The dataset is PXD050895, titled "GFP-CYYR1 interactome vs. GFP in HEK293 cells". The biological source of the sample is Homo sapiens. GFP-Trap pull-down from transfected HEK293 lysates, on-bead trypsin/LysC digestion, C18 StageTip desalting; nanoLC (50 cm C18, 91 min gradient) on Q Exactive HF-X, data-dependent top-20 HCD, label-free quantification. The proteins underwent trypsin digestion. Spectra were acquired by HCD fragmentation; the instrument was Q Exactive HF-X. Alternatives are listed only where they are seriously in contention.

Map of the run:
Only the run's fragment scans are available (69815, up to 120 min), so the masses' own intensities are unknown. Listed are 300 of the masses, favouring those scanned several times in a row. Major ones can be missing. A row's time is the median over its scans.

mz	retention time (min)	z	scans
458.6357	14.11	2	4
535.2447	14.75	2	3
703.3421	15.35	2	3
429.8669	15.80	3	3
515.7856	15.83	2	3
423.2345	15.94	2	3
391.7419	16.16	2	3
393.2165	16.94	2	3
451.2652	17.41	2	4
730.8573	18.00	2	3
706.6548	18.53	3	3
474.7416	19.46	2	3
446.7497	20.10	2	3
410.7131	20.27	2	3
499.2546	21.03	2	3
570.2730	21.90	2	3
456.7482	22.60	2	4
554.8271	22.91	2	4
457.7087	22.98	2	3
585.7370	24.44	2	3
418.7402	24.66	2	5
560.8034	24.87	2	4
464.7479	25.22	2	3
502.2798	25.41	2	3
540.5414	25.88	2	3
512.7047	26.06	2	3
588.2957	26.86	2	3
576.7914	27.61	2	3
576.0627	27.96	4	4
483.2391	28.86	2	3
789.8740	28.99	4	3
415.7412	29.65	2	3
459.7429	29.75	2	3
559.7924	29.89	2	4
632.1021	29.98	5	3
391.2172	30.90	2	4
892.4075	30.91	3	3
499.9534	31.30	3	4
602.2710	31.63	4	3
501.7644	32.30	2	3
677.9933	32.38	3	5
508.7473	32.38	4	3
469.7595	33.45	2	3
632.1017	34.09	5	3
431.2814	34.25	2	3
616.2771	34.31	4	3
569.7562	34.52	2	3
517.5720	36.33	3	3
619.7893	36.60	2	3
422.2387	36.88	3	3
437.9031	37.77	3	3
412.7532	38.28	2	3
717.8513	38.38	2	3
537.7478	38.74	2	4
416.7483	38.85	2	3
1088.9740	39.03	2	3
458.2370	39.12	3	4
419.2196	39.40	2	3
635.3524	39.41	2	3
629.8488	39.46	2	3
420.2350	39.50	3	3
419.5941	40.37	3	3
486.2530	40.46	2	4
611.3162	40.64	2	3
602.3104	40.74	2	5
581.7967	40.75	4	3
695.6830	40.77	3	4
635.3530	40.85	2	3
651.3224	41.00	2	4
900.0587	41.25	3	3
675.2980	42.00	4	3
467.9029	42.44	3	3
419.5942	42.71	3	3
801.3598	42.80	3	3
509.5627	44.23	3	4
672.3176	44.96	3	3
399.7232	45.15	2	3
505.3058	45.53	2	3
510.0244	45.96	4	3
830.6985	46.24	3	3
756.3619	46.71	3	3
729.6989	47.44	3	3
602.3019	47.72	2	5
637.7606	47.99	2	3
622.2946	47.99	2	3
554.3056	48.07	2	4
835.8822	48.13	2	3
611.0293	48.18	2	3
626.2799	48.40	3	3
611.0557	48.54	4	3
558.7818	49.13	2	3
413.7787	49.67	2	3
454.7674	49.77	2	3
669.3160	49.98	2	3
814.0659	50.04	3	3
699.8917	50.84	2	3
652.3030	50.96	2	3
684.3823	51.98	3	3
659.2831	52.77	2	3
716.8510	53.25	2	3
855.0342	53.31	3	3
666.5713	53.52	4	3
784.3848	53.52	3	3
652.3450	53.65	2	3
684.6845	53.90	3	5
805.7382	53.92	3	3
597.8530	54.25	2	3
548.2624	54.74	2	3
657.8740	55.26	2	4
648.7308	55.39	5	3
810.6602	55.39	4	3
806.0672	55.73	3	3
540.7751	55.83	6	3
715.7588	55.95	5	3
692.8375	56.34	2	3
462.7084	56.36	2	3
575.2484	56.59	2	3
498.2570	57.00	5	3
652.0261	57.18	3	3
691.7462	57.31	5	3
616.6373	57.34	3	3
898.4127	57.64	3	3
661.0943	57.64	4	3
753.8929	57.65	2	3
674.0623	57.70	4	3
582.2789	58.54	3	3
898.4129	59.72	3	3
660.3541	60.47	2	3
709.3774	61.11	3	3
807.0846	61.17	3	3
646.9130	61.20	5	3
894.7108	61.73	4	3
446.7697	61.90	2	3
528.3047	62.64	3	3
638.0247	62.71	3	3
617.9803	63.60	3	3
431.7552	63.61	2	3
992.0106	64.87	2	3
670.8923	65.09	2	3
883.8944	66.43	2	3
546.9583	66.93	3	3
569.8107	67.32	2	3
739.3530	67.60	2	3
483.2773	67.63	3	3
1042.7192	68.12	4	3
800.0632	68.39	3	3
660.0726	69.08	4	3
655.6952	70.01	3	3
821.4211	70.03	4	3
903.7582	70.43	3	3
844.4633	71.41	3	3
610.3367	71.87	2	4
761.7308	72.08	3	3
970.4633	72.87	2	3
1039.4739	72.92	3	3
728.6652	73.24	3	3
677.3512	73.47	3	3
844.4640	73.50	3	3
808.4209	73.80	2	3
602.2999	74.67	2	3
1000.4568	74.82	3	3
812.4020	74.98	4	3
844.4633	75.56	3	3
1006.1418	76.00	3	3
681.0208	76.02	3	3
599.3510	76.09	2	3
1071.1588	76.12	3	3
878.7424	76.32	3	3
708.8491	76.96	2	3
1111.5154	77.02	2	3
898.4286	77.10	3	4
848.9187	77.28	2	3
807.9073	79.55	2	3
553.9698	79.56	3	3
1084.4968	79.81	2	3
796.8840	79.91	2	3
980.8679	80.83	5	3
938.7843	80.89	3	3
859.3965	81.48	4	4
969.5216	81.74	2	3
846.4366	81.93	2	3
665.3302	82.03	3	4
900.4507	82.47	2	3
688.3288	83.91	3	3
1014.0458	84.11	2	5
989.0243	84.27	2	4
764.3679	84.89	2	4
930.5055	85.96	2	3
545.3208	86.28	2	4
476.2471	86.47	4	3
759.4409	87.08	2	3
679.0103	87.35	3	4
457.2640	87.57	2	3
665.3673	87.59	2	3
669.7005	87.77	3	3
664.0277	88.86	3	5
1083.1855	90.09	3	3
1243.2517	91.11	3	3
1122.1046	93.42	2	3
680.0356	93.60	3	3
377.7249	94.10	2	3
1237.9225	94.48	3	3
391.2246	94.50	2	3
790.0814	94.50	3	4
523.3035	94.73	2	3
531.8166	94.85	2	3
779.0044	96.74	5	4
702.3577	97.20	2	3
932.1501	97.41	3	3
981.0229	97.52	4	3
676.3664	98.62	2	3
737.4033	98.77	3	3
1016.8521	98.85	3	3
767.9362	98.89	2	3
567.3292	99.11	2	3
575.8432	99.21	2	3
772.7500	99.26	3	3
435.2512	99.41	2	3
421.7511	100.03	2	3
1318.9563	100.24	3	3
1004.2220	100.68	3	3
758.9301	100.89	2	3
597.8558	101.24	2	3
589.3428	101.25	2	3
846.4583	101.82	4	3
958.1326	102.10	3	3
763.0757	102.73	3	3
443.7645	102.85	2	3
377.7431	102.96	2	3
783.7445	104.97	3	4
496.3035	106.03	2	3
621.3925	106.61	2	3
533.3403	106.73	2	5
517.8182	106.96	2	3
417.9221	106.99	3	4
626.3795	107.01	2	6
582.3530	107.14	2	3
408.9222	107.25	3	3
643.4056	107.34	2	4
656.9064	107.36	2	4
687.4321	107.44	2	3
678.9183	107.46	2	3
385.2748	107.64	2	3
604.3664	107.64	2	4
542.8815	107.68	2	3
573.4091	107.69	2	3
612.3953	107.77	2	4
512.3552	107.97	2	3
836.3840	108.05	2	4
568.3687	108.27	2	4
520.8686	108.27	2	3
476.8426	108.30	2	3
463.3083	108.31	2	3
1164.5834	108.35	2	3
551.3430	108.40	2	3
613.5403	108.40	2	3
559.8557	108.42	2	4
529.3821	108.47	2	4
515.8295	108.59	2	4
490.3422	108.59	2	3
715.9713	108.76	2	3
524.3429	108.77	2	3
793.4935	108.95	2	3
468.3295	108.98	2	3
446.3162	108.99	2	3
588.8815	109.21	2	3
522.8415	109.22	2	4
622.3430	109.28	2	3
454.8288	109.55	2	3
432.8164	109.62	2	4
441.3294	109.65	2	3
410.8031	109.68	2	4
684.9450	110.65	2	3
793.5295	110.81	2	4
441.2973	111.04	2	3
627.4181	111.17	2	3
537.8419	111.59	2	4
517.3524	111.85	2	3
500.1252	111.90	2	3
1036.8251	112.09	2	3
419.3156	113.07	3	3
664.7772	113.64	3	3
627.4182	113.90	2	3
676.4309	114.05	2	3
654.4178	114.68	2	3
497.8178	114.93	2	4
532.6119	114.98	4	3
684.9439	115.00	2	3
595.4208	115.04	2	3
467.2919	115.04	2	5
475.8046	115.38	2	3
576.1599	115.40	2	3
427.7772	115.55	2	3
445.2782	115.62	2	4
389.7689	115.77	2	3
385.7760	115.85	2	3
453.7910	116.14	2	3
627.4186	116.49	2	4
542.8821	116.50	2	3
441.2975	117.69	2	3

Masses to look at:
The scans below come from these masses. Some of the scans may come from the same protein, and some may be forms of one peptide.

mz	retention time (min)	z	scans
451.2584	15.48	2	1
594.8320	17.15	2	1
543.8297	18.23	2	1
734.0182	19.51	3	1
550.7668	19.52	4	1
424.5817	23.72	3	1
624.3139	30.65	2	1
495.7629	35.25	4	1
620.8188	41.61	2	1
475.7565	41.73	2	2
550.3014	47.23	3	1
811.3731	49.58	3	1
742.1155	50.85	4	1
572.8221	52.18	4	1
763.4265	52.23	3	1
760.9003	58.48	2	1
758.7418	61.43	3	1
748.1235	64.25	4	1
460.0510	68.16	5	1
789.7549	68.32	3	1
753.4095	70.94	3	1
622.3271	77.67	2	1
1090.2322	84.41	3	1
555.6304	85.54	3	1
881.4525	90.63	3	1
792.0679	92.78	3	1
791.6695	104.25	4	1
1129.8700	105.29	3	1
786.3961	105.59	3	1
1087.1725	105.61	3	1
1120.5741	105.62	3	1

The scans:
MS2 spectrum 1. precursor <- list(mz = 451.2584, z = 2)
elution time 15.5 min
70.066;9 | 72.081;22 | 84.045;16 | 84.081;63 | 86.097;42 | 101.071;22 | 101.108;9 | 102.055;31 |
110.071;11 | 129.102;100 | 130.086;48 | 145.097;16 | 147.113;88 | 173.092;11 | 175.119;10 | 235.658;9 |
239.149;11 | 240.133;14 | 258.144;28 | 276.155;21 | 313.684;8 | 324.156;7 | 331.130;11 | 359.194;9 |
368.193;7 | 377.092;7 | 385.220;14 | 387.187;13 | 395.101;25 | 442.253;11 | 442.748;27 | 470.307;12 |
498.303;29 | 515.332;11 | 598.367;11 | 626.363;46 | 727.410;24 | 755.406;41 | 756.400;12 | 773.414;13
Plausible peptides:
1. VREIQEK (99%)
Fragment annotation:
147.113 y1
276.155 y2
385.220 b3
498.303 b4
626.363 b5
313.684 b5 2+
755.406 b6
129.102 y1-H2O
130.086 y1-NH3
258.144 y2-H2O
387.187 y3-NH3
239.149 b2-NH3
368.193 b3-NH3
470.307 a4
598.367 a5
727.410 a6
442.253 p-H2O 2+
442.748 p-NH3 2+
72.081 V immonium
84.045 E-H2O immonium
84.081 K-NH3 immonium
86.097 L/I immonium
101.071 Q immonium
101.108 K immonium
102.055 E immonium

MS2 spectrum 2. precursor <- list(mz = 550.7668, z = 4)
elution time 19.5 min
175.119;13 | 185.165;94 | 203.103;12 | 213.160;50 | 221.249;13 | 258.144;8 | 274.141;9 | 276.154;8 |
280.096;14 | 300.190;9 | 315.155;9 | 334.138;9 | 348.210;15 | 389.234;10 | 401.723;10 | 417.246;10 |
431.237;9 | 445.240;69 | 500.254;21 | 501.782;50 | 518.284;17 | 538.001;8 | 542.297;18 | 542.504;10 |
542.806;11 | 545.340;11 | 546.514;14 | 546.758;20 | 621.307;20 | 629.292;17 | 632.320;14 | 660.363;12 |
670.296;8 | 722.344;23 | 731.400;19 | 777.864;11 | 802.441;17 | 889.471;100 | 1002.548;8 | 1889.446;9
Plausible peptides:
1. NRTQEQCVHNETKNELEK (99%)
Fragment annotation:
276.154 y2
389.234 y3
518.284 y4
632.320 y5
431.237 y7 2+
621.307 y10 2+
722.344 y12 2+
500.254 b4
629.292 b5
315.155 b5 2+
670.296 b11 2+
258.144 y2-H2O
777.864 y13-NH3 2+
546.514 p-NH3 4+
Likely co-fragmented peptide: VLSAADKGNVK/2 at m/z 551.32, with b2 213.160, b3 300.190, y4 417.246, y5 545.340, y6 660.363, y7 731.400, y8 802.441, y9 889.471, y10 1002.548

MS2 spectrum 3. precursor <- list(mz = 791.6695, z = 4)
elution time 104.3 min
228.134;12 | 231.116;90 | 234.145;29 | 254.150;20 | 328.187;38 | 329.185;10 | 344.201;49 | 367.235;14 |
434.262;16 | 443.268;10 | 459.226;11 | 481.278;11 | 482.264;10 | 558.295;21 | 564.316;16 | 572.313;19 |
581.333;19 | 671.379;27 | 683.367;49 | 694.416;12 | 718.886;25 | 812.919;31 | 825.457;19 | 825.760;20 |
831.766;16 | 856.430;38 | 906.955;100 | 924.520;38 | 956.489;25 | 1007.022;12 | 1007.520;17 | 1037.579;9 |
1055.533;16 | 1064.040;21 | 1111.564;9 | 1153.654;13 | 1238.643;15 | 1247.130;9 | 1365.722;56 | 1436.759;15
Plausible peptides:
1. MVLVDLPGVINTVTSGMAPDTKETIFSISK (99%)
Fragment annotation:
234.145 y2
434.262 y4
581.333 y5
694.416 y6
1153.654 y10
1365.722 y12
683.367 y12 2+
1436.759 y13
718.886 y13 2+
812.919 y15 2+
856.430 y16 2+
906.955 y17 2+
956.489 y18 2+
1007.022 y19 2+
1064.040 y20 2+
831.766 y24 3+
231.116 b2
344.201 b3
443.268 b4
558.295 b5
671.379 b6
825.457 b8
924.520 b9
1055.533 y20-NH3 2+
1238.643 y24-NH3 2+
228.134 int IN
254.150 int PGV
328.187 int LVD
329.185 int INT
367.235 int LPGV
481.278 int PGVIN
1007.520 y19 2+ isotope

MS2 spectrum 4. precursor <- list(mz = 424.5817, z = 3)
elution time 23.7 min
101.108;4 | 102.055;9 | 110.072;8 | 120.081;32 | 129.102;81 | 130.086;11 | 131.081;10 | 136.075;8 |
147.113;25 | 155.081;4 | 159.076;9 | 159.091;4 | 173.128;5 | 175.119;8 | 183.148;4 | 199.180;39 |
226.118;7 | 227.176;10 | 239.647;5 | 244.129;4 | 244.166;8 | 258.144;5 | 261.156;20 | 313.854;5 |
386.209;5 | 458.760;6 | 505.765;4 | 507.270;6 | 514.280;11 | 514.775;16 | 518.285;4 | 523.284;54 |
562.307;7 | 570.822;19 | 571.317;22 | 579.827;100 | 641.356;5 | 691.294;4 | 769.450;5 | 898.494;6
Plausible peptides:
1. ILERLEKENK (99%)
Fragment annotation:
147.113 y1
261.156 y2
131.081 y2 2+
458.760 y7 2+
523.284 y8 2+
579.827 y9 2+
227.176 b2
129.102 y1-H2O
130.086 y1-NH3
244.129 y2-NH3
514.280 y8-H2O 2+
514.775 y8-NH3 2+
570.822 y9-H2O 2+
571.317 y9-NH3 2+
199.180 a2
258.144 int EK
101.108 K immonium
102.055 E immonium

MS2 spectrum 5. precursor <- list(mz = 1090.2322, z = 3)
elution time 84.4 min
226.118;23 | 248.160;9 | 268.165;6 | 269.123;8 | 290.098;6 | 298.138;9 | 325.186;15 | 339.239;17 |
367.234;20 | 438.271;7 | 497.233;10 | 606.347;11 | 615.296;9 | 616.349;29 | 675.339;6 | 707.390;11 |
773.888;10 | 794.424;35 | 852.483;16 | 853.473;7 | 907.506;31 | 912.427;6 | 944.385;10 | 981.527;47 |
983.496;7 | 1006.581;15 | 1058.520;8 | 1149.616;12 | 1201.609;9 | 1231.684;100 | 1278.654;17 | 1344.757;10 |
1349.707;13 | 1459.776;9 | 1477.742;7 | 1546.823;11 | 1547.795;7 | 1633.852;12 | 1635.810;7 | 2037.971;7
Plausible peptides:
1. LGPVPSSTIEPAEAQSASSDLPQVLSTSTGLTK (99%)
Fragment annotation:
248.160 y2
606.347 y6
707.390 y7
794.424 y8
907.506 y9
1006.581 y10
1231.684 y12
616.349 y12 2+
1344.757 y13
1459.776 y14
1546.823 y15
1633.852 y16
268.165 b3
367.234 b4
852.483 b9
981.527 b10
1149.616 b12
1278.654 b13
1349.707 b14
1477.742 b15
1635.810 b17
2037.971 b21
339.239 a4
226.118 int PQ
290.098 int SSD
298.138 int EPA
325.186 int PQV
438.271 int LPQV
497.233 int PAEAQ
615.296 int PSSTIE

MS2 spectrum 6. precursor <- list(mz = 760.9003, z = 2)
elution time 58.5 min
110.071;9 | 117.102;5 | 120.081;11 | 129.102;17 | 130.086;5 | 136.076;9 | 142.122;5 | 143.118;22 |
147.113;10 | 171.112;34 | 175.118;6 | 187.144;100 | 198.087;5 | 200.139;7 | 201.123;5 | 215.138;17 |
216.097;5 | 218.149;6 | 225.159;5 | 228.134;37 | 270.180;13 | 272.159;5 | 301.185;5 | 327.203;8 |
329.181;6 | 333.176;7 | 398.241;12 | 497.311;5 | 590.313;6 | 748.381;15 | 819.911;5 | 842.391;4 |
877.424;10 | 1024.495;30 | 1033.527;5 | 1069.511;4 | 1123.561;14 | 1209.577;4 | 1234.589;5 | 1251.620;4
Plausible peptides:
1. AVVQVFEGTSGIDAK (99%)
Fragment annotation:
147.113 y1
218.149 y2
333.176 y3
590.313 y6
748.381 y8
877.424 y9
1024.495 y10
1123.561 y11
1251.620 y12
171.112 b2
270.180 b3
398.241 b4
497.311 b5
129.102 y1-H2O
130.086 y1-NH3
200.139 y2-H2O
201.123 y2-NH3
1234.589 y12-NH3
143.118 a2
228.134 int VQ
327.203 int VVQ
120.081 F immonium

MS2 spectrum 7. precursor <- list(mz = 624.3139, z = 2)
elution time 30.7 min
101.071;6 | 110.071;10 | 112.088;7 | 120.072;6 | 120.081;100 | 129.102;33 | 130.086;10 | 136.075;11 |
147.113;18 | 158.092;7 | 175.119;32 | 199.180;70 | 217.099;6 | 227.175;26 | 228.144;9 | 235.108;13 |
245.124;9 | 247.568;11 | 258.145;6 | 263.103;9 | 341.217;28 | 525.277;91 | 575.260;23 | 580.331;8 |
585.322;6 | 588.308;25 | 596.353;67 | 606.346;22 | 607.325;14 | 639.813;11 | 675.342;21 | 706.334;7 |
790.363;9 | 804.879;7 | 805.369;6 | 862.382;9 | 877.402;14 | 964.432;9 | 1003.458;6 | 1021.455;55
Plausible peptides:
1. LLGSSDSPASASR (99%)
Fragment annotation:
175.119 y1
588.308 y6
675.342 y7
790.363 y8
877.402 y9
964.432 y10
1021.455 y11
227.175 b2
158.092 y1-NH3
245.124 y2-NH3
199.180 a2
258.145 int LGS
112.088 R-NH3 immonium

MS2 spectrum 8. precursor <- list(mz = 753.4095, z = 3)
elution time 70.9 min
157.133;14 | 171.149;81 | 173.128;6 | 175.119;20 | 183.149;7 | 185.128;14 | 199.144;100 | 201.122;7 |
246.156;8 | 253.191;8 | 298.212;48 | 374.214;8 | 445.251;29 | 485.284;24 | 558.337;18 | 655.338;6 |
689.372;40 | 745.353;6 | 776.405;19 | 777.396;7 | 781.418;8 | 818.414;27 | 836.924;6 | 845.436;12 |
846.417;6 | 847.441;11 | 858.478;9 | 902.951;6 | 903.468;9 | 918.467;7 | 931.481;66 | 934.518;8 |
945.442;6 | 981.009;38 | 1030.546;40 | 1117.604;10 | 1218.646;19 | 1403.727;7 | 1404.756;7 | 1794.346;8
Plausible peptides:
1. VVVVGDQSAGKTSVLEMIAQAR (99%)
Fragment annotation:
175.119 y1
246.156 y2
374.214 y3
445.251 y4
558.337 y5
689.372 y6
818.414 y7
1117.604 y10
1218.646 y11
781.418 y15 2+
845.436 y16 2+
902.951 y17 2+
931.481 y18 2+
981.009 y19 2+
1030.546 y20 2+
199.144 b2
298.212 b3
836.924 y16-NH3 2+
171.149 a2
157.133 int IA-CO
185.128 int IA

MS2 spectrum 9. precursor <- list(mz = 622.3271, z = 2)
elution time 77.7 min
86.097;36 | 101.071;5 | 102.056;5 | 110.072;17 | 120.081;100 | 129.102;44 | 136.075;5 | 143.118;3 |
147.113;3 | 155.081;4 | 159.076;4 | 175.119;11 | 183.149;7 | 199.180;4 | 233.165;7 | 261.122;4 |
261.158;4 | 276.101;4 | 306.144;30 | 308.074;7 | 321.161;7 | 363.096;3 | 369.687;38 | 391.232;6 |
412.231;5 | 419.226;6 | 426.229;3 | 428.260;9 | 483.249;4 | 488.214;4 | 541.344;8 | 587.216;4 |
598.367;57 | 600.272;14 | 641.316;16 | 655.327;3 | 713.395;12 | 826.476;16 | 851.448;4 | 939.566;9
Plausible peptides:
1. KFEEYPKFR (50%)
2. another sequence or form (50%)
Fragment annotation:
175.119 y1
102.056 E immonium
120.081 F immonium
136.075 Y immonium

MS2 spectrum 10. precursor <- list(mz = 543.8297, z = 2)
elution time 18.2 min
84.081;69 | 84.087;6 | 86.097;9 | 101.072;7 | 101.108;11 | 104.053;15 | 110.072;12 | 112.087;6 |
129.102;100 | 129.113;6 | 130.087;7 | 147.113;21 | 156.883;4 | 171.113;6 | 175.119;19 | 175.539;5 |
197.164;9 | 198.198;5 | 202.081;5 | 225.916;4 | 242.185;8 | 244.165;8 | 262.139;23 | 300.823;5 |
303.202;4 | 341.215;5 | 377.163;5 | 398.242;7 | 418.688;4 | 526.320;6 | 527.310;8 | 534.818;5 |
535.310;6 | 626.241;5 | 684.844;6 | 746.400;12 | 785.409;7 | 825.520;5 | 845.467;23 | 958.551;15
Plausible peptides:
1. KLVLQKDDK (99%)
Fragment annotation:
147.113 y1
262.139 y2
377.163 y3
746.400 y6
845.467 y7
958.551 y8
242.185 b2
825.520 b7
129.102 y1-H2O
130.087 y1-NH3
101.108 a1
534.818 p-H2O 2+
535.310 p-NH3 2+
341.215 int VLQ
84.081 K-NH3 immonium
86.097 L/I immonium
101.072 Q immonium

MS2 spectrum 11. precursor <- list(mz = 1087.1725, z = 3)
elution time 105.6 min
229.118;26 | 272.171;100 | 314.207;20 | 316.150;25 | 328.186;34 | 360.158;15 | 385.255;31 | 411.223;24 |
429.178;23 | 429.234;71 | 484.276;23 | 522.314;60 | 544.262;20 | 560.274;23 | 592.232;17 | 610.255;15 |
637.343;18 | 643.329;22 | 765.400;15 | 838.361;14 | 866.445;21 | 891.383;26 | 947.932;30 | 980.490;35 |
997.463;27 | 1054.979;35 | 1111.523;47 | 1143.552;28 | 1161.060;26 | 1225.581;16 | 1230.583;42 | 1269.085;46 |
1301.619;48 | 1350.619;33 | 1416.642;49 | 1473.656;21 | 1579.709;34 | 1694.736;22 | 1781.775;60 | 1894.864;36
Plausible peptides:
1. SLIDMYSEVLDVLSDYDASYNTQDHLPR (99%)
Fragment annotation:
272.171 y2
385.255 y3
522.314 y4
637.343 y5
765.400 y6
866.445 y7
980.490 y8
1143.552 y9
1230.583 y10
1301.619 y11
1416.642 y12
1579.709 y13
1694.736 y14
1781.775 y15
891.383 y15 2+
1894.864 y16
947.932 y16 2+
997.463 y17 2+
1054.979 y18 2+
1111.523 y19 2+
1161.060 y20 2+
1225.581 y21 2+
1269.085 y22 2+
1350.619 y23 2+
1473.656 y25 2+
314.207 b3
429.234 b4
560.274 b5
411.223 b4-H2O
229.118 int ID
316.150 int SEV
328.186 int VLD
360.158 int IDM

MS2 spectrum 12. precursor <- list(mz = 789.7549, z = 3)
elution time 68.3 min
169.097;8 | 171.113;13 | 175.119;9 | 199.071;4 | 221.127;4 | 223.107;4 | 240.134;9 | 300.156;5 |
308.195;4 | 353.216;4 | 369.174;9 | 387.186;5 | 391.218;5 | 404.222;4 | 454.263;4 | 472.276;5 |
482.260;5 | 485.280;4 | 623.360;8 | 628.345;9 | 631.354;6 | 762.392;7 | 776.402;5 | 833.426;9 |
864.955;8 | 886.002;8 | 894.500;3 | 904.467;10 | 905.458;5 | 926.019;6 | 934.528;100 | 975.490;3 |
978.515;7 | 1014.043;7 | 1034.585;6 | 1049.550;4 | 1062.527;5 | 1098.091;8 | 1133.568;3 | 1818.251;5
Plausible peptides:
1. TAPAANLASRIPAASAAAMNLASAR (99%)
Fragment annotation:
175.119 y1
404.222 y4
631.354 y6
762.392 y7
833.426 y8
904.467 y9
975.490 y10
1062.527 y11
1133.568 y12
864.955 y18 2+
978.515 y20 2+
1014.043 y21 2+
1049.550 y22 2+
1098.091 y23 2+
240.134 int APA
353.216 int IPAA

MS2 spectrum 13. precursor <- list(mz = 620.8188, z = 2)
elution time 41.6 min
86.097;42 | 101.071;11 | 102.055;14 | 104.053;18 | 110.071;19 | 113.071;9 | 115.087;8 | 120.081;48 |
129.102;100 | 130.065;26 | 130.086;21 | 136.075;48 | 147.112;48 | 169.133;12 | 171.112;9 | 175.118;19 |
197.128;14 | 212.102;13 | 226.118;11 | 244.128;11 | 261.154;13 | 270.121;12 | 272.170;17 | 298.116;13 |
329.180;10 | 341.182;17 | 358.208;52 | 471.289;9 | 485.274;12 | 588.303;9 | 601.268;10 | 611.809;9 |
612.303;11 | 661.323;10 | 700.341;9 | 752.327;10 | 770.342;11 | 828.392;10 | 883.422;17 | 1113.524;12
Plausible peptides:
1. (-17.03)-QWTDKQLPNK (99%)
Fragment annotation:
147.112 y1
261.154 y2
358.208 y3
471.289 y4
298.116 b2
770.342 b6
883.422 b7
129.102 y1-H2O
130.086 y1-NH3
244.128 y2-NH3
341.182 y3-NH3
752.327 b6-H2O
270.121 a2
611.809 p-H2O 2+
612.303 p-NH3 2+
86.097 L/I immonium
101.071 Q immonium

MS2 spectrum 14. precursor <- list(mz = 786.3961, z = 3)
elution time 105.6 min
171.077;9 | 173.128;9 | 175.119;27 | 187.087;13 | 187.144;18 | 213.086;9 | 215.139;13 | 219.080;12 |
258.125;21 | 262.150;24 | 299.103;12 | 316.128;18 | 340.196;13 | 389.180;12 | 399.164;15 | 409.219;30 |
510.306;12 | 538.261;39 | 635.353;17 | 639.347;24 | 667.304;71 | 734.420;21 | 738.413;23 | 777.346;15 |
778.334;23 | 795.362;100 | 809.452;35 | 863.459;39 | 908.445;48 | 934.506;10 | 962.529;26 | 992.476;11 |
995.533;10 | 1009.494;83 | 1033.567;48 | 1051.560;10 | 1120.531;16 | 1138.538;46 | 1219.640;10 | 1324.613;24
Plausible peptides:
1. (-17.03)-QLPNKAVEVAWETLQEEFSR (99%)
Fragment annotation:
175.119 y1
262.150 y2
409.219 y3
538.261 y4
667.304 y5
795.362 y6
908.445 y7
1009.494 y8
1138.538 y9
1324.613 y10
635.353 b6
734.420 b7
863.459 b8
962.529 b9
1033.567 b10
1219.640 b11
777.346 y6-H2O
778.334 y6-NH3
389.180 y6-H2O 2+
992.476 y8-NH3
1120.531 y9-H2O
187.144 int TL-CO
215.139 int TL
258.125 int AW
316.128 int WE
340.196 int PNK
510.306 int PNKAV
639.347 int PNKAVE

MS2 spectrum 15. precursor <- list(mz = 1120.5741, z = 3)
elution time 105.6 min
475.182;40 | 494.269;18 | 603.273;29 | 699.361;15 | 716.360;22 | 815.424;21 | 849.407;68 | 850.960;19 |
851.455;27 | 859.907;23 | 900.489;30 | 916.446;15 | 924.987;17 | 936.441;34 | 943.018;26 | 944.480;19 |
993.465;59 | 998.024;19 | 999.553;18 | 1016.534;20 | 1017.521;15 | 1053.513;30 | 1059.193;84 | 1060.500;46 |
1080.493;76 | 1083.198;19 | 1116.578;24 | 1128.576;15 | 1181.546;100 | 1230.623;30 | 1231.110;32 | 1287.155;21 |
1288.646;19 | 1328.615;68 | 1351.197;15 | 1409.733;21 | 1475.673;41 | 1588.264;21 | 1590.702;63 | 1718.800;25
Plausible peptides:
1. LAPDFDKIVESLSLLKDFFTSGSPEETAFR (99%)
Fragment annotation:
494.269 y4
849.407 y7
936.441 y8
993.465 y9
1080.493 y10
1181.546 y11
1328.615 y12
1475.673 y13
1590.702 y14
1718.800 y15
859.907 y15 2+
916.446 y16 2+
1116.578 y20 2+
1230.623 y22 2+
1287.155 y23 2+
1351.197 y24 2+
1588.264 y28 2+
1059.193 y28 3+
900.489 b8
999.553 b9
1128.576 b10
943.018 b17 2+
1016.534 b18 2+
699.361 b13-H2O 2+
475.182 int PDFD
603.273 int PDFDK
716.360 int PDFDKI

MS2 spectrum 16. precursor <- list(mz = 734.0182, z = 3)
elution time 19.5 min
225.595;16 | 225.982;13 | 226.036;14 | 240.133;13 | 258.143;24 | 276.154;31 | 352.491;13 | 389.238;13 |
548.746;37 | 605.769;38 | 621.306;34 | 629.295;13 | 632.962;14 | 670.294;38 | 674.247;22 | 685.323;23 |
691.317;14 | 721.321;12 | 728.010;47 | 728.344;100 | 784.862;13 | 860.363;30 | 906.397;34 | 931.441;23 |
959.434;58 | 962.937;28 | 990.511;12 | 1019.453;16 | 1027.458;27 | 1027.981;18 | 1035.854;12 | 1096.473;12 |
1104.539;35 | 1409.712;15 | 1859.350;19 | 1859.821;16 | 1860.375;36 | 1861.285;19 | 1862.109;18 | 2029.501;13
Same neutral mass as scan 2, in a different charge state and at about the same time. Shared peaks include scan 2's b5, b11 2+, y2, y3 and y10 2+.
Plausible peptides:
1. NRTQEQCVHNETKNELEK (99%)
Fragment annotation:
276.154 y2
389.238 y3
990.511 y8
1104.539 y9
621.306 y10 2+
629.295 b5
860.363 b7
959.434 b8
1096.473 b9
548.746 b9 2+
605.769 b10 2+
670.294 b11 2+
784.862 b13 2+
906.397 b15 2+
962.937 b16 2+
1027.458 b17 2+
258.143 y2-H2O
931.441 a8
728.010 p-H2O 3+
728.344 p-NH3 3+

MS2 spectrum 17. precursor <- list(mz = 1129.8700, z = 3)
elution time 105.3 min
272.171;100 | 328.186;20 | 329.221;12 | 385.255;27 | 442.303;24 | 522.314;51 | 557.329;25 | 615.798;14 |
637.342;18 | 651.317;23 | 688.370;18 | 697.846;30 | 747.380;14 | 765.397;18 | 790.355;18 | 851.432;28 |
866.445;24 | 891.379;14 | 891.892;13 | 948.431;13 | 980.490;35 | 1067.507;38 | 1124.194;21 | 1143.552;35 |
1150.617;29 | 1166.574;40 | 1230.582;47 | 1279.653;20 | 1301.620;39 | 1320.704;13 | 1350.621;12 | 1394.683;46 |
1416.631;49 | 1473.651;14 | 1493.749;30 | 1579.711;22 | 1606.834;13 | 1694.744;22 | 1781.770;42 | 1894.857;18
Against scan 11, the neutral mass is about 128.09 Da heavier. Shared peaks include scan 11's y11, y13, y14, y15, y15 2+, y16, y23 2+ and y25 2+. Shifted by that mass: that scan's b3 to 442.303 (b4 here), b4 to 557.329 (b5 here), b5 to 688.370 (b6 here).
Plausible peptides:
1. KSLIDMYSEVLDVLSDYDASYNTQDHLPR (99%)
Fragment annotation:
272.171 y2
385.255 y3
522.314 y4
637.342 y5
765.397 y6
866.445 y7
980.490 y8
1143.552 y9
1230.582 y10
615.798 y10 2+
1301.620 y11
651.317 y11 2+
1579.711 y13
790.355 y13 2+
1694.744 y14
1781.770 y15
891.379 y15 2+
1894.857 y16
1350.621 y23 2+
1473.651 y25 2+
329.221 b3
442.303 b4
557.329 b5
688.370 b6
851.432 b7
1067.507 b9
1166.574 b10
1279.653 b11
1394.683 b12
697.846 b12 2+
1493.749 b13
747.380 b13 2+
1606.834 b14
1124.194 p-NH3 3+
328.186 int VLD

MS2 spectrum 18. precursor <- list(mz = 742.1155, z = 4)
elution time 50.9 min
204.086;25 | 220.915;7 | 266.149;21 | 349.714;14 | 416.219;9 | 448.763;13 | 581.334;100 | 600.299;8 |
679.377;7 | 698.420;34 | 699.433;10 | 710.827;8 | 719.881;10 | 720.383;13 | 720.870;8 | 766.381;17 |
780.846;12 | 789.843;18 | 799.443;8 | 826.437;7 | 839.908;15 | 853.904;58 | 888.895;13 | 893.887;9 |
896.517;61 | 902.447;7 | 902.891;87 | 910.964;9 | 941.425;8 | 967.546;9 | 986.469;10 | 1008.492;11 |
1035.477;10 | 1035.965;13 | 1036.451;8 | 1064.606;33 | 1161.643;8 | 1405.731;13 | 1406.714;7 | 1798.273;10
Plausible peptides:
1. SATRPSPS(+79.97)PERSSTGPEPPAPTPLLAER (60%)
2. SATRPS(+79.97)PSPERSSTGPEPPAPTPLLAER (10%)
3. SATRPSPSPERSS(+79.97)TGPEPPAPTPLLAER (5%)
4. another sequence or form (25%)
Fragment annotation (first sequence):
698.420 y6
349.714 y6 2+
896.517 y8
448.763 y8 2+
967.546 y9
1064.606 y10
1161.643 y11
581.334 y11 2+
416.219 b4
600.299 b6
710.827 b13 2+
789.843 b15 2+
902.891 b17 2+
1035.477 b20 2+
766.381 b8-H3PO4
780.846 b15-H2O 2+
853.904 b17-H3PO4 2+
893.887 b17-H2O 2+
902.447 b18-H3PO4 2+
986.469 b20-H3PO4 2+
266.149 int PPA

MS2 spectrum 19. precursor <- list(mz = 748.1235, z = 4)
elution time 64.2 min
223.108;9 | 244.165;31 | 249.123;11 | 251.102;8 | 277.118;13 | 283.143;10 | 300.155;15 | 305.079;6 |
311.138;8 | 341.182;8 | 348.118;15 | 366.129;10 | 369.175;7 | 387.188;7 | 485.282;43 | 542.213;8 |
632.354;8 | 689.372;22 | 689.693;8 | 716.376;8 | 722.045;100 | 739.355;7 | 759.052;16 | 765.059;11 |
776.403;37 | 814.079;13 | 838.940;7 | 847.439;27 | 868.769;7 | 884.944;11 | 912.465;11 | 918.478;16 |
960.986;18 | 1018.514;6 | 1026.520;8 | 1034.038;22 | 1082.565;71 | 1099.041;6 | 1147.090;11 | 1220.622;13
Plausible peptides:
1. ALN(+0.98)SYFEPPVEESALERRPETISEPK (85%)
2. another sequence or form (15%)
Fragment annotation:
244.165 y2
1034.038 y18 2+
689.693 y18 3+
1082.565 y19 2+
722.045 y19 3+
1147.090 y20 2+
765.059 y20 3+
1220.622 y21 2+
814.079 y21 3+
300.155 b3
387.188 b4
369.175 b4-H2O
223.108 int SY-CO
249.123 int FE-CO
251.102 int SY
277.118 int FE
283.143 int YF-CO
311.138 int YF
348.118 int N(+0.98)SY-H2O
366.129 int N(+0.98)SY

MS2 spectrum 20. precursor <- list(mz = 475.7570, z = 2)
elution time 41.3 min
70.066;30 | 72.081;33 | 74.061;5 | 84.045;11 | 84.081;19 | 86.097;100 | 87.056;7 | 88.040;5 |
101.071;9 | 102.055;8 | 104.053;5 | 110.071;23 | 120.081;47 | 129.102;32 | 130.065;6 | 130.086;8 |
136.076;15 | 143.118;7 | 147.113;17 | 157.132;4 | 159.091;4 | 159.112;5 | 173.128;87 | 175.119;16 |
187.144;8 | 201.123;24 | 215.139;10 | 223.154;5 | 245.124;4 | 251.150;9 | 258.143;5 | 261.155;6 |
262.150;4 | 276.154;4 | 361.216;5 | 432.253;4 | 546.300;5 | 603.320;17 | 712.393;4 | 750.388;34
Plausible peptides:
1. SIFGNAVSR (99%)
Fragment annotation:
175.119 y1
262.150 y2
361.216 y3
432.253 y4
546.300 y5
603.320 y6
750.388 y7
201.123 b2
245.124 y2-NH3
173.128 a2
258.143 int AVS
72.081 V immonium
86.097 L/I immonium
87.056 N immonium
120.081 F immonium

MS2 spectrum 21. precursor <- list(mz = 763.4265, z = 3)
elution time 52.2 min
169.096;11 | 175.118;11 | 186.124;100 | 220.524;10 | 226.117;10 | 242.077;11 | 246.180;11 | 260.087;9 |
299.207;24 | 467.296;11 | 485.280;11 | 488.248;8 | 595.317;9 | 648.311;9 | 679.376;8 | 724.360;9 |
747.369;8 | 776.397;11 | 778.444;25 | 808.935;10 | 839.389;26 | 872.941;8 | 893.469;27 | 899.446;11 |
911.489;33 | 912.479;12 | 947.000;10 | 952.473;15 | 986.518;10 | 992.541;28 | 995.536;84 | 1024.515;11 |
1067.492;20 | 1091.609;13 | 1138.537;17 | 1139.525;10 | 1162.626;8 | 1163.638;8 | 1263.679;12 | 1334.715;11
Plausible peptides:
1. IGKPAPDFKATAVVDGAFKEVK (99%)
Fragment annotation:
246.180 y2
778.444 y7
893.469 y8
992.541 y9
1091.609 y10
1162.626 y11
1263.679 y12
1334.715 y13
911.489 y17 2+
947.000 y18 2+
995.536 y19 2+
299.207 b3
467.296 b5
679.376 b7
986.518 y19-H2O 2+
169.096 int PA
186.124 int GK
488.248 int PDFK
1163.638 y11 isotope

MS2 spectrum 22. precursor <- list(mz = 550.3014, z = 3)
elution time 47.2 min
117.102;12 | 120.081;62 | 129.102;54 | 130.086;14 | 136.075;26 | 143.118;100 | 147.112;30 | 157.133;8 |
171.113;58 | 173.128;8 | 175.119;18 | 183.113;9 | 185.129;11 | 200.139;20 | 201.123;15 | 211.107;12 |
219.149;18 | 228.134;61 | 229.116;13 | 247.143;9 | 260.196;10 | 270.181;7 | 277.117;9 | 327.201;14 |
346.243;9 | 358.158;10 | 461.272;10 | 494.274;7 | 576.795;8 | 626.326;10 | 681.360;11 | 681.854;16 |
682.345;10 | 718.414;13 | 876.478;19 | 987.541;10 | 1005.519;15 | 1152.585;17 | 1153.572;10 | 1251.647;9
Compared with scan 6, this peptide measures about 128.10 Da heavier. The peaks in common include scan 6's b2, b3 and y1. Moved by the same mass: that scan's y2 to 346.243 (y3 here), y3 to 461.272 (y4 here), y6 to 718.414 (y7 here), y8 to 876.478 (y9 here), y9 to 1005.519 (y10 here).
Plausible peptides:
1. AVVQVFEGTSGIDAKK (99%)
Fragment annotation:
147.112 y1
346.243 y3
461.272 y4
718.414 y7
876.478 y9
1005.519 y10
1152.585 y11
576.795 y11 2+
1251.647 y12
626.326 y12 2+
171.113 b2
270.181 b3
129.102 y1-H2O
130.086 y1-NH3
681.360 y13-H2O 2+
681.854 y13-NH3 2+
143.118 a2
200.139 int AK
201.123 int ID-CO
219.149 int VF-CO
228.134 int VQ
229.116 int ID
247.143 int VF
277.117 int FE
327.201 int VVQ
120.081 F immonium

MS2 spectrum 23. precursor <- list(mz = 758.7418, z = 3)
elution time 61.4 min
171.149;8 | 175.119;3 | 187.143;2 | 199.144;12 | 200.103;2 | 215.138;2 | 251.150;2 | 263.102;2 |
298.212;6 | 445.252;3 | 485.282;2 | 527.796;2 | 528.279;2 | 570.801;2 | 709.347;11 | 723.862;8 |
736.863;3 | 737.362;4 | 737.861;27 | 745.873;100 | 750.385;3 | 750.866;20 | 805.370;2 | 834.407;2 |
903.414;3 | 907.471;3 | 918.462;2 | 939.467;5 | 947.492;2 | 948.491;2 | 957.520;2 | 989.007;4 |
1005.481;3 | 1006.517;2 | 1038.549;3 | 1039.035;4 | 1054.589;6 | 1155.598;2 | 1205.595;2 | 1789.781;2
Relative to scan 8, this peptide measures about 16.00 Da heavier. Recurring here: that scan's b2, b3, y1 and y4. Shifted by that mass, divided by the ion's charge: that scan's y7 to 834.407, y18 2+ to 939.467, y19 2+ to 989.007, y20 2+ to 1038.549.
Plausible peptides:
1. VVVVGDQSAGKTSVLEM(+15.99)IAQAR (90%)
Fragment annotation:
175.119 y1
445.252 y4
834.407 y7
947.492 y8
939.467 y18 2+
989.007 y19 2+
1038.549 y20 2+
199.144 b2
298.212 b3
907.471 y18-CH4SO 2+
1006.517 b20-NH3 2+
171.149 a2
948.491 y8 isotope

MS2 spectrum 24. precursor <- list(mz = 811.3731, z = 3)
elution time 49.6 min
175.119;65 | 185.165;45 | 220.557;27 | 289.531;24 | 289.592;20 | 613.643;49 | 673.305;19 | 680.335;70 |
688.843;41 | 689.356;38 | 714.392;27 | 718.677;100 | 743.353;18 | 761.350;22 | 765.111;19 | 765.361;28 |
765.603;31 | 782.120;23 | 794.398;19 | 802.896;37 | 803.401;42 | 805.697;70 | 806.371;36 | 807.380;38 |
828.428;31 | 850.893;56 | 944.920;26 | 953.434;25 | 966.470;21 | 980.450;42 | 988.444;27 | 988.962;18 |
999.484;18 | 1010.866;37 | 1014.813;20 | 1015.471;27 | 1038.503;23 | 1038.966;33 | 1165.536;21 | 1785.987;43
Plausible peptides:
1. YDDAERRFYEQMNGPVAGASR (60%)
2. another sequence or form (40%)
Fragment annotation:
175.119 y1
714.392 y8
828.428 y9
680.335 y18 3+
718.677 y19 3+
673.305 b10 2+
805.697 p-NH3 3+

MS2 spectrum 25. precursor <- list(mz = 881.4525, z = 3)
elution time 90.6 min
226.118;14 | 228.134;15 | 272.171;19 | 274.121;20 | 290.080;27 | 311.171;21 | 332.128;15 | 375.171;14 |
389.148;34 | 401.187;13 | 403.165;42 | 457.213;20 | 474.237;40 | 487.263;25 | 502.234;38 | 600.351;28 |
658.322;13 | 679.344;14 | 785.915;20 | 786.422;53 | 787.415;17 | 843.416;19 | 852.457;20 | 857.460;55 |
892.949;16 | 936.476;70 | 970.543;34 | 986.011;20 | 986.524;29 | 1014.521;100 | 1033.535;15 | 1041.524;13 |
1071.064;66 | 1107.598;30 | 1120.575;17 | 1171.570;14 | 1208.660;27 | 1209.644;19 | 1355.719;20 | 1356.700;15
Plausible peptides:
1. LGCEVLGVSVDSQFTHLAWINTPR (99%)
Fragment annotation:
272.171 y2
487.263 y4
600.351 y5
786.422 y6
857.460 y7
970.543 y8
1107.598 y9
1208.660 y10
1355.719 y11
785.915 y13 2+
843.416 y14 2+
892.949 y15 2+
936.476 y16 2+
986.011 y17 2+
1014.521 y18 2+
1071.064 y19 2+
1120.575 y20 2+
274.121 b3
403.165 b4
502.234 b5
375.171 a4
474.237 a5
228.134 int IN
290.080 int GCE
332.128 int CEV
389.148 int GCEV

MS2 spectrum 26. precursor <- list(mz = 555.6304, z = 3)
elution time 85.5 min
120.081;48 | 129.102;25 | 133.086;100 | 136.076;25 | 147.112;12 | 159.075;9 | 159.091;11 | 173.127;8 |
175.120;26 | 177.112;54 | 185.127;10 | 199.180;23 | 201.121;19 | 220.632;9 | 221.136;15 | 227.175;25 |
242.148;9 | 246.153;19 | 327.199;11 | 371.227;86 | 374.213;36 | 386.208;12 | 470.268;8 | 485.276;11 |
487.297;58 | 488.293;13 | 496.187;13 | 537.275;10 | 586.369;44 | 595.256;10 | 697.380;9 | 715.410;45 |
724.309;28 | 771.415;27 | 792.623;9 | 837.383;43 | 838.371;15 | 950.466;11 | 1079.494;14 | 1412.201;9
Plausible peptides:
1. DWGHVELLEVLQAR (99%)
Fragment annotation:
175.120 y1
246.153 y2
374.213 y3
487.297 y4
586.369 y5
715.410 y6
496.187 b4
595.256 b5
724.309 b6
837.383 b7
950.466 b8
470.268 y4-NH3
159.091 W immonium

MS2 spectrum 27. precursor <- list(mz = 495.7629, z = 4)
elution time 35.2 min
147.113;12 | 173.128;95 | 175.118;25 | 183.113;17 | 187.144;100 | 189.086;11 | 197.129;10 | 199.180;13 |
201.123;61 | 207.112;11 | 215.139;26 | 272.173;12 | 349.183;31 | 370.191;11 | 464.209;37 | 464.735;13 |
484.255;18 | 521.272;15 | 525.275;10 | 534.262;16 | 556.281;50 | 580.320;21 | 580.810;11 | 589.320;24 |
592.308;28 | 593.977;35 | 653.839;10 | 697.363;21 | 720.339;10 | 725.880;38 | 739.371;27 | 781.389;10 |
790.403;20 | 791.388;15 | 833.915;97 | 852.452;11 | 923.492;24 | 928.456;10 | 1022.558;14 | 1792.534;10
Plausible peptides:
1. VTLSEGPHHVALFKDSSR (99%)
Fragment annotation:
175.118 y1
349.183 y3
464.209 y4
592.308 y5
739.371 y6
370.191 y6 2+
852.452 y7
923.492 y8
1022.558 y9
580.320 y10 2+
697.363 y12 2+
725.880 y13 2+
484.255 y13 3+
790.403 y14 2+
833.915 y15 2+
556.281 y15 3+
593.977 y16 3+
201.123 b2
781.389 y14-H2O 2+
183.113 b2-H2O
173.128 a2
187.144 int TL-CO
197.129 int TL-H2O
215.139 int TL

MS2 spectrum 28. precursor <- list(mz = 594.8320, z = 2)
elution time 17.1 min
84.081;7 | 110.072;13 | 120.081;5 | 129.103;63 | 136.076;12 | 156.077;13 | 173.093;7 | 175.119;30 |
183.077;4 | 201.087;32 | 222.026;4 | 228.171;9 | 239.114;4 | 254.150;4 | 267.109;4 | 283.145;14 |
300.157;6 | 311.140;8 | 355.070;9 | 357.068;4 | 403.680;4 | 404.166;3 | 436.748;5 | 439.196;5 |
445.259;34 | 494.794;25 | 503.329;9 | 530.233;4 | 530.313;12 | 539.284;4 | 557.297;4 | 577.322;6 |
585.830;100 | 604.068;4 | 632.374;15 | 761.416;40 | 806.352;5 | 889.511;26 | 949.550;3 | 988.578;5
Plausible peptides:
1. EAVKEESIKR (99%)
Fragment annotation:
175.119 y1
503.329 y4
632.374 y5
761.416 y6
889.511 y7
445.259 y7 2+
988.578 y8
494.794 y8 2+
530.313 y9 2+
201.087 b2
300.157 b3
557.297 b5
436.748 y7-NH3 2+
183.077 b2-H2O
539.284 b5-H2O
173.093 a2
585.830 p-H2O 2+
228.171 int VK
84.081 K-NH3 immonium

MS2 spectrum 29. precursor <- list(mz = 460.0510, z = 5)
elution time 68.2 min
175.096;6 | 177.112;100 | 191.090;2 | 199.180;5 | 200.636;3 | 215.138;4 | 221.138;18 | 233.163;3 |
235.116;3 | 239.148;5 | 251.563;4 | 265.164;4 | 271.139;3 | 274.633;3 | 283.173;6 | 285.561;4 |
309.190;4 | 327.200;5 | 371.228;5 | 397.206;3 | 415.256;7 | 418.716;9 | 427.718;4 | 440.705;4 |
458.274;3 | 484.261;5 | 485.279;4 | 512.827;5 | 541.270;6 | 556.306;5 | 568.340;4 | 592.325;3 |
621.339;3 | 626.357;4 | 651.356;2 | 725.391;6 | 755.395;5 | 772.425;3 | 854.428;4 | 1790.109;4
Plausible peptides:
1. VREIQEKLDAFIEALHQEK (90%)
Fragment annotation:
541.270 y4
271.139 y4 2+
725.391 y6
854.428 y7
427.718 y7 2+
484.261 y8 2+
626.357 b5
755.395 b6
556.306 b9 2+
418.716 y7-H2O 2+
239.148 b2-NH3

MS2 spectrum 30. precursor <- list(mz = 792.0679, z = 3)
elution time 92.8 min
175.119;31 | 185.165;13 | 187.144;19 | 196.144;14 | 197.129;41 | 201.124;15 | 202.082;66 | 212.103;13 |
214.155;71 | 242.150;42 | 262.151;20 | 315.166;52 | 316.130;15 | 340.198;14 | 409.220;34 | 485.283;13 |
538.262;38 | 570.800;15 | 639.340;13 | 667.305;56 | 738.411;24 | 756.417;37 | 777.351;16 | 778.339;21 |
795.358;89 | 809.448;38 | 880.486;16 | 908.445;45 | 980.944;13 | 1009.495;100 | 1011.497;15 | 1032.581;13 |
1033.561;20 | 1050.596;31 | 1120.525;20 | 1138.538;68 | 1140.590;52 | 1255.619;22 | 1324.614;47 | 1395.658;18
Relative to scan 14, this peptide measures about 17.02 Da heavier. Shared peaks include that scan's y3, y4, y5, y6, y7, y8, y9 and y10. Shifted by that mass: that scan's b8 to 880.486, b10 to 1050.596.
Plausible peptides:
1. QLPNKAVEVAWETLQEEFSR (90%)
Fragment annotation:
175.119 y1
262.151 y2
409.220 y3
538.262 y4
667.305 y5
795.358 y6
908.445 y7
1009.495 y8
1138.538 y9
1324.614 y10
1395.658 y11
242.150 b2
880.486 b8
1050.596 b10
777.351 y6-H2O
778.339 y6-NH3
1120.525 y9-H2O
1032.581 b10-H2O
1033.561 b10-NH3
214.155 a2
212.103 int PN
316.130 int WE
340.198 int PNK

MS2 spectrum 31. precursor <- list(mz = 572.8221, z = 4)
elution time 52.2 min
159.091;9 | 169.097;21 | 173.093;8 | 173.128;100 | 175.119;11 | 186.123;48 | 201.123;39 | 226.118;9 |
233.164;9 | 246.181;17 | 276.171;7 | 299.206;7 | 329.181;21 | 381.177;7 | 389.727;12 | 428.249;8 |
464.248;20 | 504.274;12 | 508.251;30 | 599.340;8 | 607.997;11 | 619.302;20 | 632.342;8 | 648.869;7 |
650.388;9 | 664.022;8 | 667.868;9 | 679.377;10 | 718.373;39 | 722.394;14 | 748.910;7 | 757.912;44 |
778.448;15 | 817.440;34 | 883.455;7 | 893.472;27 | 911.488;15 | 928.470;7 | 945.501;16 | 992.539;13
The same neutral mass as scan 21, in a different charge state and at about the same time. Recurring here: scan 21's b3, b7, y2, y7, y8, y9 and y17 2+.
Plausible peptides:
1. IGKPAPDFKATAVVDGAFKEVK (99%)
Fragment annotation:
246.181 y2
650.388 y5
778.448 y7
389.727 y7 2+
893.472 y8
992.539 y9
632.342 y12 2+
667.868 y13 2+
911.488 y17 2+
607.997 y17 3+
664.022 y19 3+
299.206 b3
679.377 b7
599.340 b12 2+
648.869 b13 2+
504.274 b15 3+
381.177 int PAPD
Likely co-fragmented peptide: SLQVVDLESR/2 at m/z 573.31, with y1 175.119, b2 201.123, b3 329.181, b4 428.249, y5 619.302, y6 718.373, y7 817.440, y8 945.501

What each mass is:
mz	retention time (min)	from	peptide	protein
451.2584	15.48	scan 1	VREIQEK	OPA1
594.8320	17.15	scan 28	EAVKEESIKR	OPA1
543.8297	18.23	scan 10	KLVLQKDDK	OPA1
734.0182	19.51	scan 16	NRTQEQCVHNETKNELEK	OPA1
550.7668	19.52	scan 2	NRTQEQCVHNETKNELEK	OPA1
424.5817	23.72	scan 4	ILERLEKENK	OPA1
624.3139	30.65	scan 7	LLGSSDSPASASR	NEK4
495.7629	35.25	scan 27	VTLSEGPHHVALFKDSSR	OPA1
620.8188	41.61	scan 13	(-17.03)-QWTDKQLPNK	OPA1
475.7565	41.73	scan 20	SIFGNAVSR	MLH1
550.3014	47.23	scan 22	AVVQVFEGTSGIDAKK	ATP6V1B2
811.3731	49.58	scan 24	YDDAERRFYEQMNGPVAGASR (uncertain)	EEF1D, if the peptide is right
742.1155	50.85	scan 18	SATRPSPS(+79.97)PERSSTGPEPPAPTPLLAER (uncertain)	SRRM2, if the peptide is right
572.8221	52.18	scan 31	IGKPAPDFKATAVVDGAFKEVK	PRDX2
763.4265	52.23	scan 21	IGKPAPDFKATAVVDGAFKEVK	PRDX2
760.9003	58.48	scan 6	AVVQVFEGTSGIDAK	ATP6V1B2
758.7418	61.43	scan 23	VVVVGDQSAGKTSVLEM(+15.99)IAQAR	OPA1
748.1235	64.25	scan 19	ALN(+0.98)SYFEPPVEESALERRPETISEPK	TDP2
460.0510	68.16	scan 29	VREIQEKLDAFIEALHQEK	OPA1
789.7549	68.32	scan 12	TAPAANLASRIPAASAAAMNLASAR	SRRM2
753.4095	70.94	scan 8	VVVVGDQSAGKTSVLEMIAQAR	OPA1
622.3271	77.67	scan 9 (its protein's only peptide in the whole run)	KFEEYPKFR (only a guess)	SRD5A1, if the peptide is right (rests on one peptide)
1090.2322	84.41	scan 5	LGPVPSSTIEPAEAQSASSDLPQVLSTSTGLTK	a variant or close relative of RBM26
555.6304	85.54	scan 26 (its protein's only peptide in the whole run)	DWGHVELLEVLQAR	POLRMT (rests on one peptide)
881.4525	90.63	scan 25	LGCEVLGVSVDSQFTHLAWINTPR	PRDX2
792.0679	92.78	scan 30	QLPNKAVEVAWETLQEEFSR	OPA1
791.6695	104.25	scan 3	MVLVDLPGVINTVTSGMAPDTKETIFSISK	OPA1
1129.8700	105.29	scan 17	KSLIDMYSEVLDVLSDYDASYNTQDHLPR	OPA1
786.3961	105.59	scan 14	(-17.03)-QLPNKAVEVAWETLQEEFSR	OPA1
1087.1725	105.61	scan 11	SLIDMYSEVLDVLSDYDASYNTQDHLPR	OPA1
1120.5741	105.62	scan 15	LAPDFDKIVESLSLLKDFFTSGSPEETAFR	OPA1

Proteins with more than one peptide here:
- Scans 1, 2, 3, 4, 8, 10, 11, 13, 14, 15, 16, 17, 23, 27, 28, 29 and 30: 14 peptides of Dynamin-like GTPase OPA1, mitochondrial (OPA1, O60313). These scans cover residues 165-194, 232-241, 245-253, 262-312, 329-346, 394-423, 659-683, 702-711, 780-797 and 942-960 of its 960 residues.
- Scans 6 and 22: 2 peptides of V-type proton ATPase subunit B, brain isoform (ATP6V1B2, P21281). These scans cover residues 94-109 of its 511 residues.
- Scans 21, 25 and 31: 2 peptides of Peroxiredoxin-2 (PRDX2, P32119). These scans cover residues 8-29 and 68-91 of its 198 residues.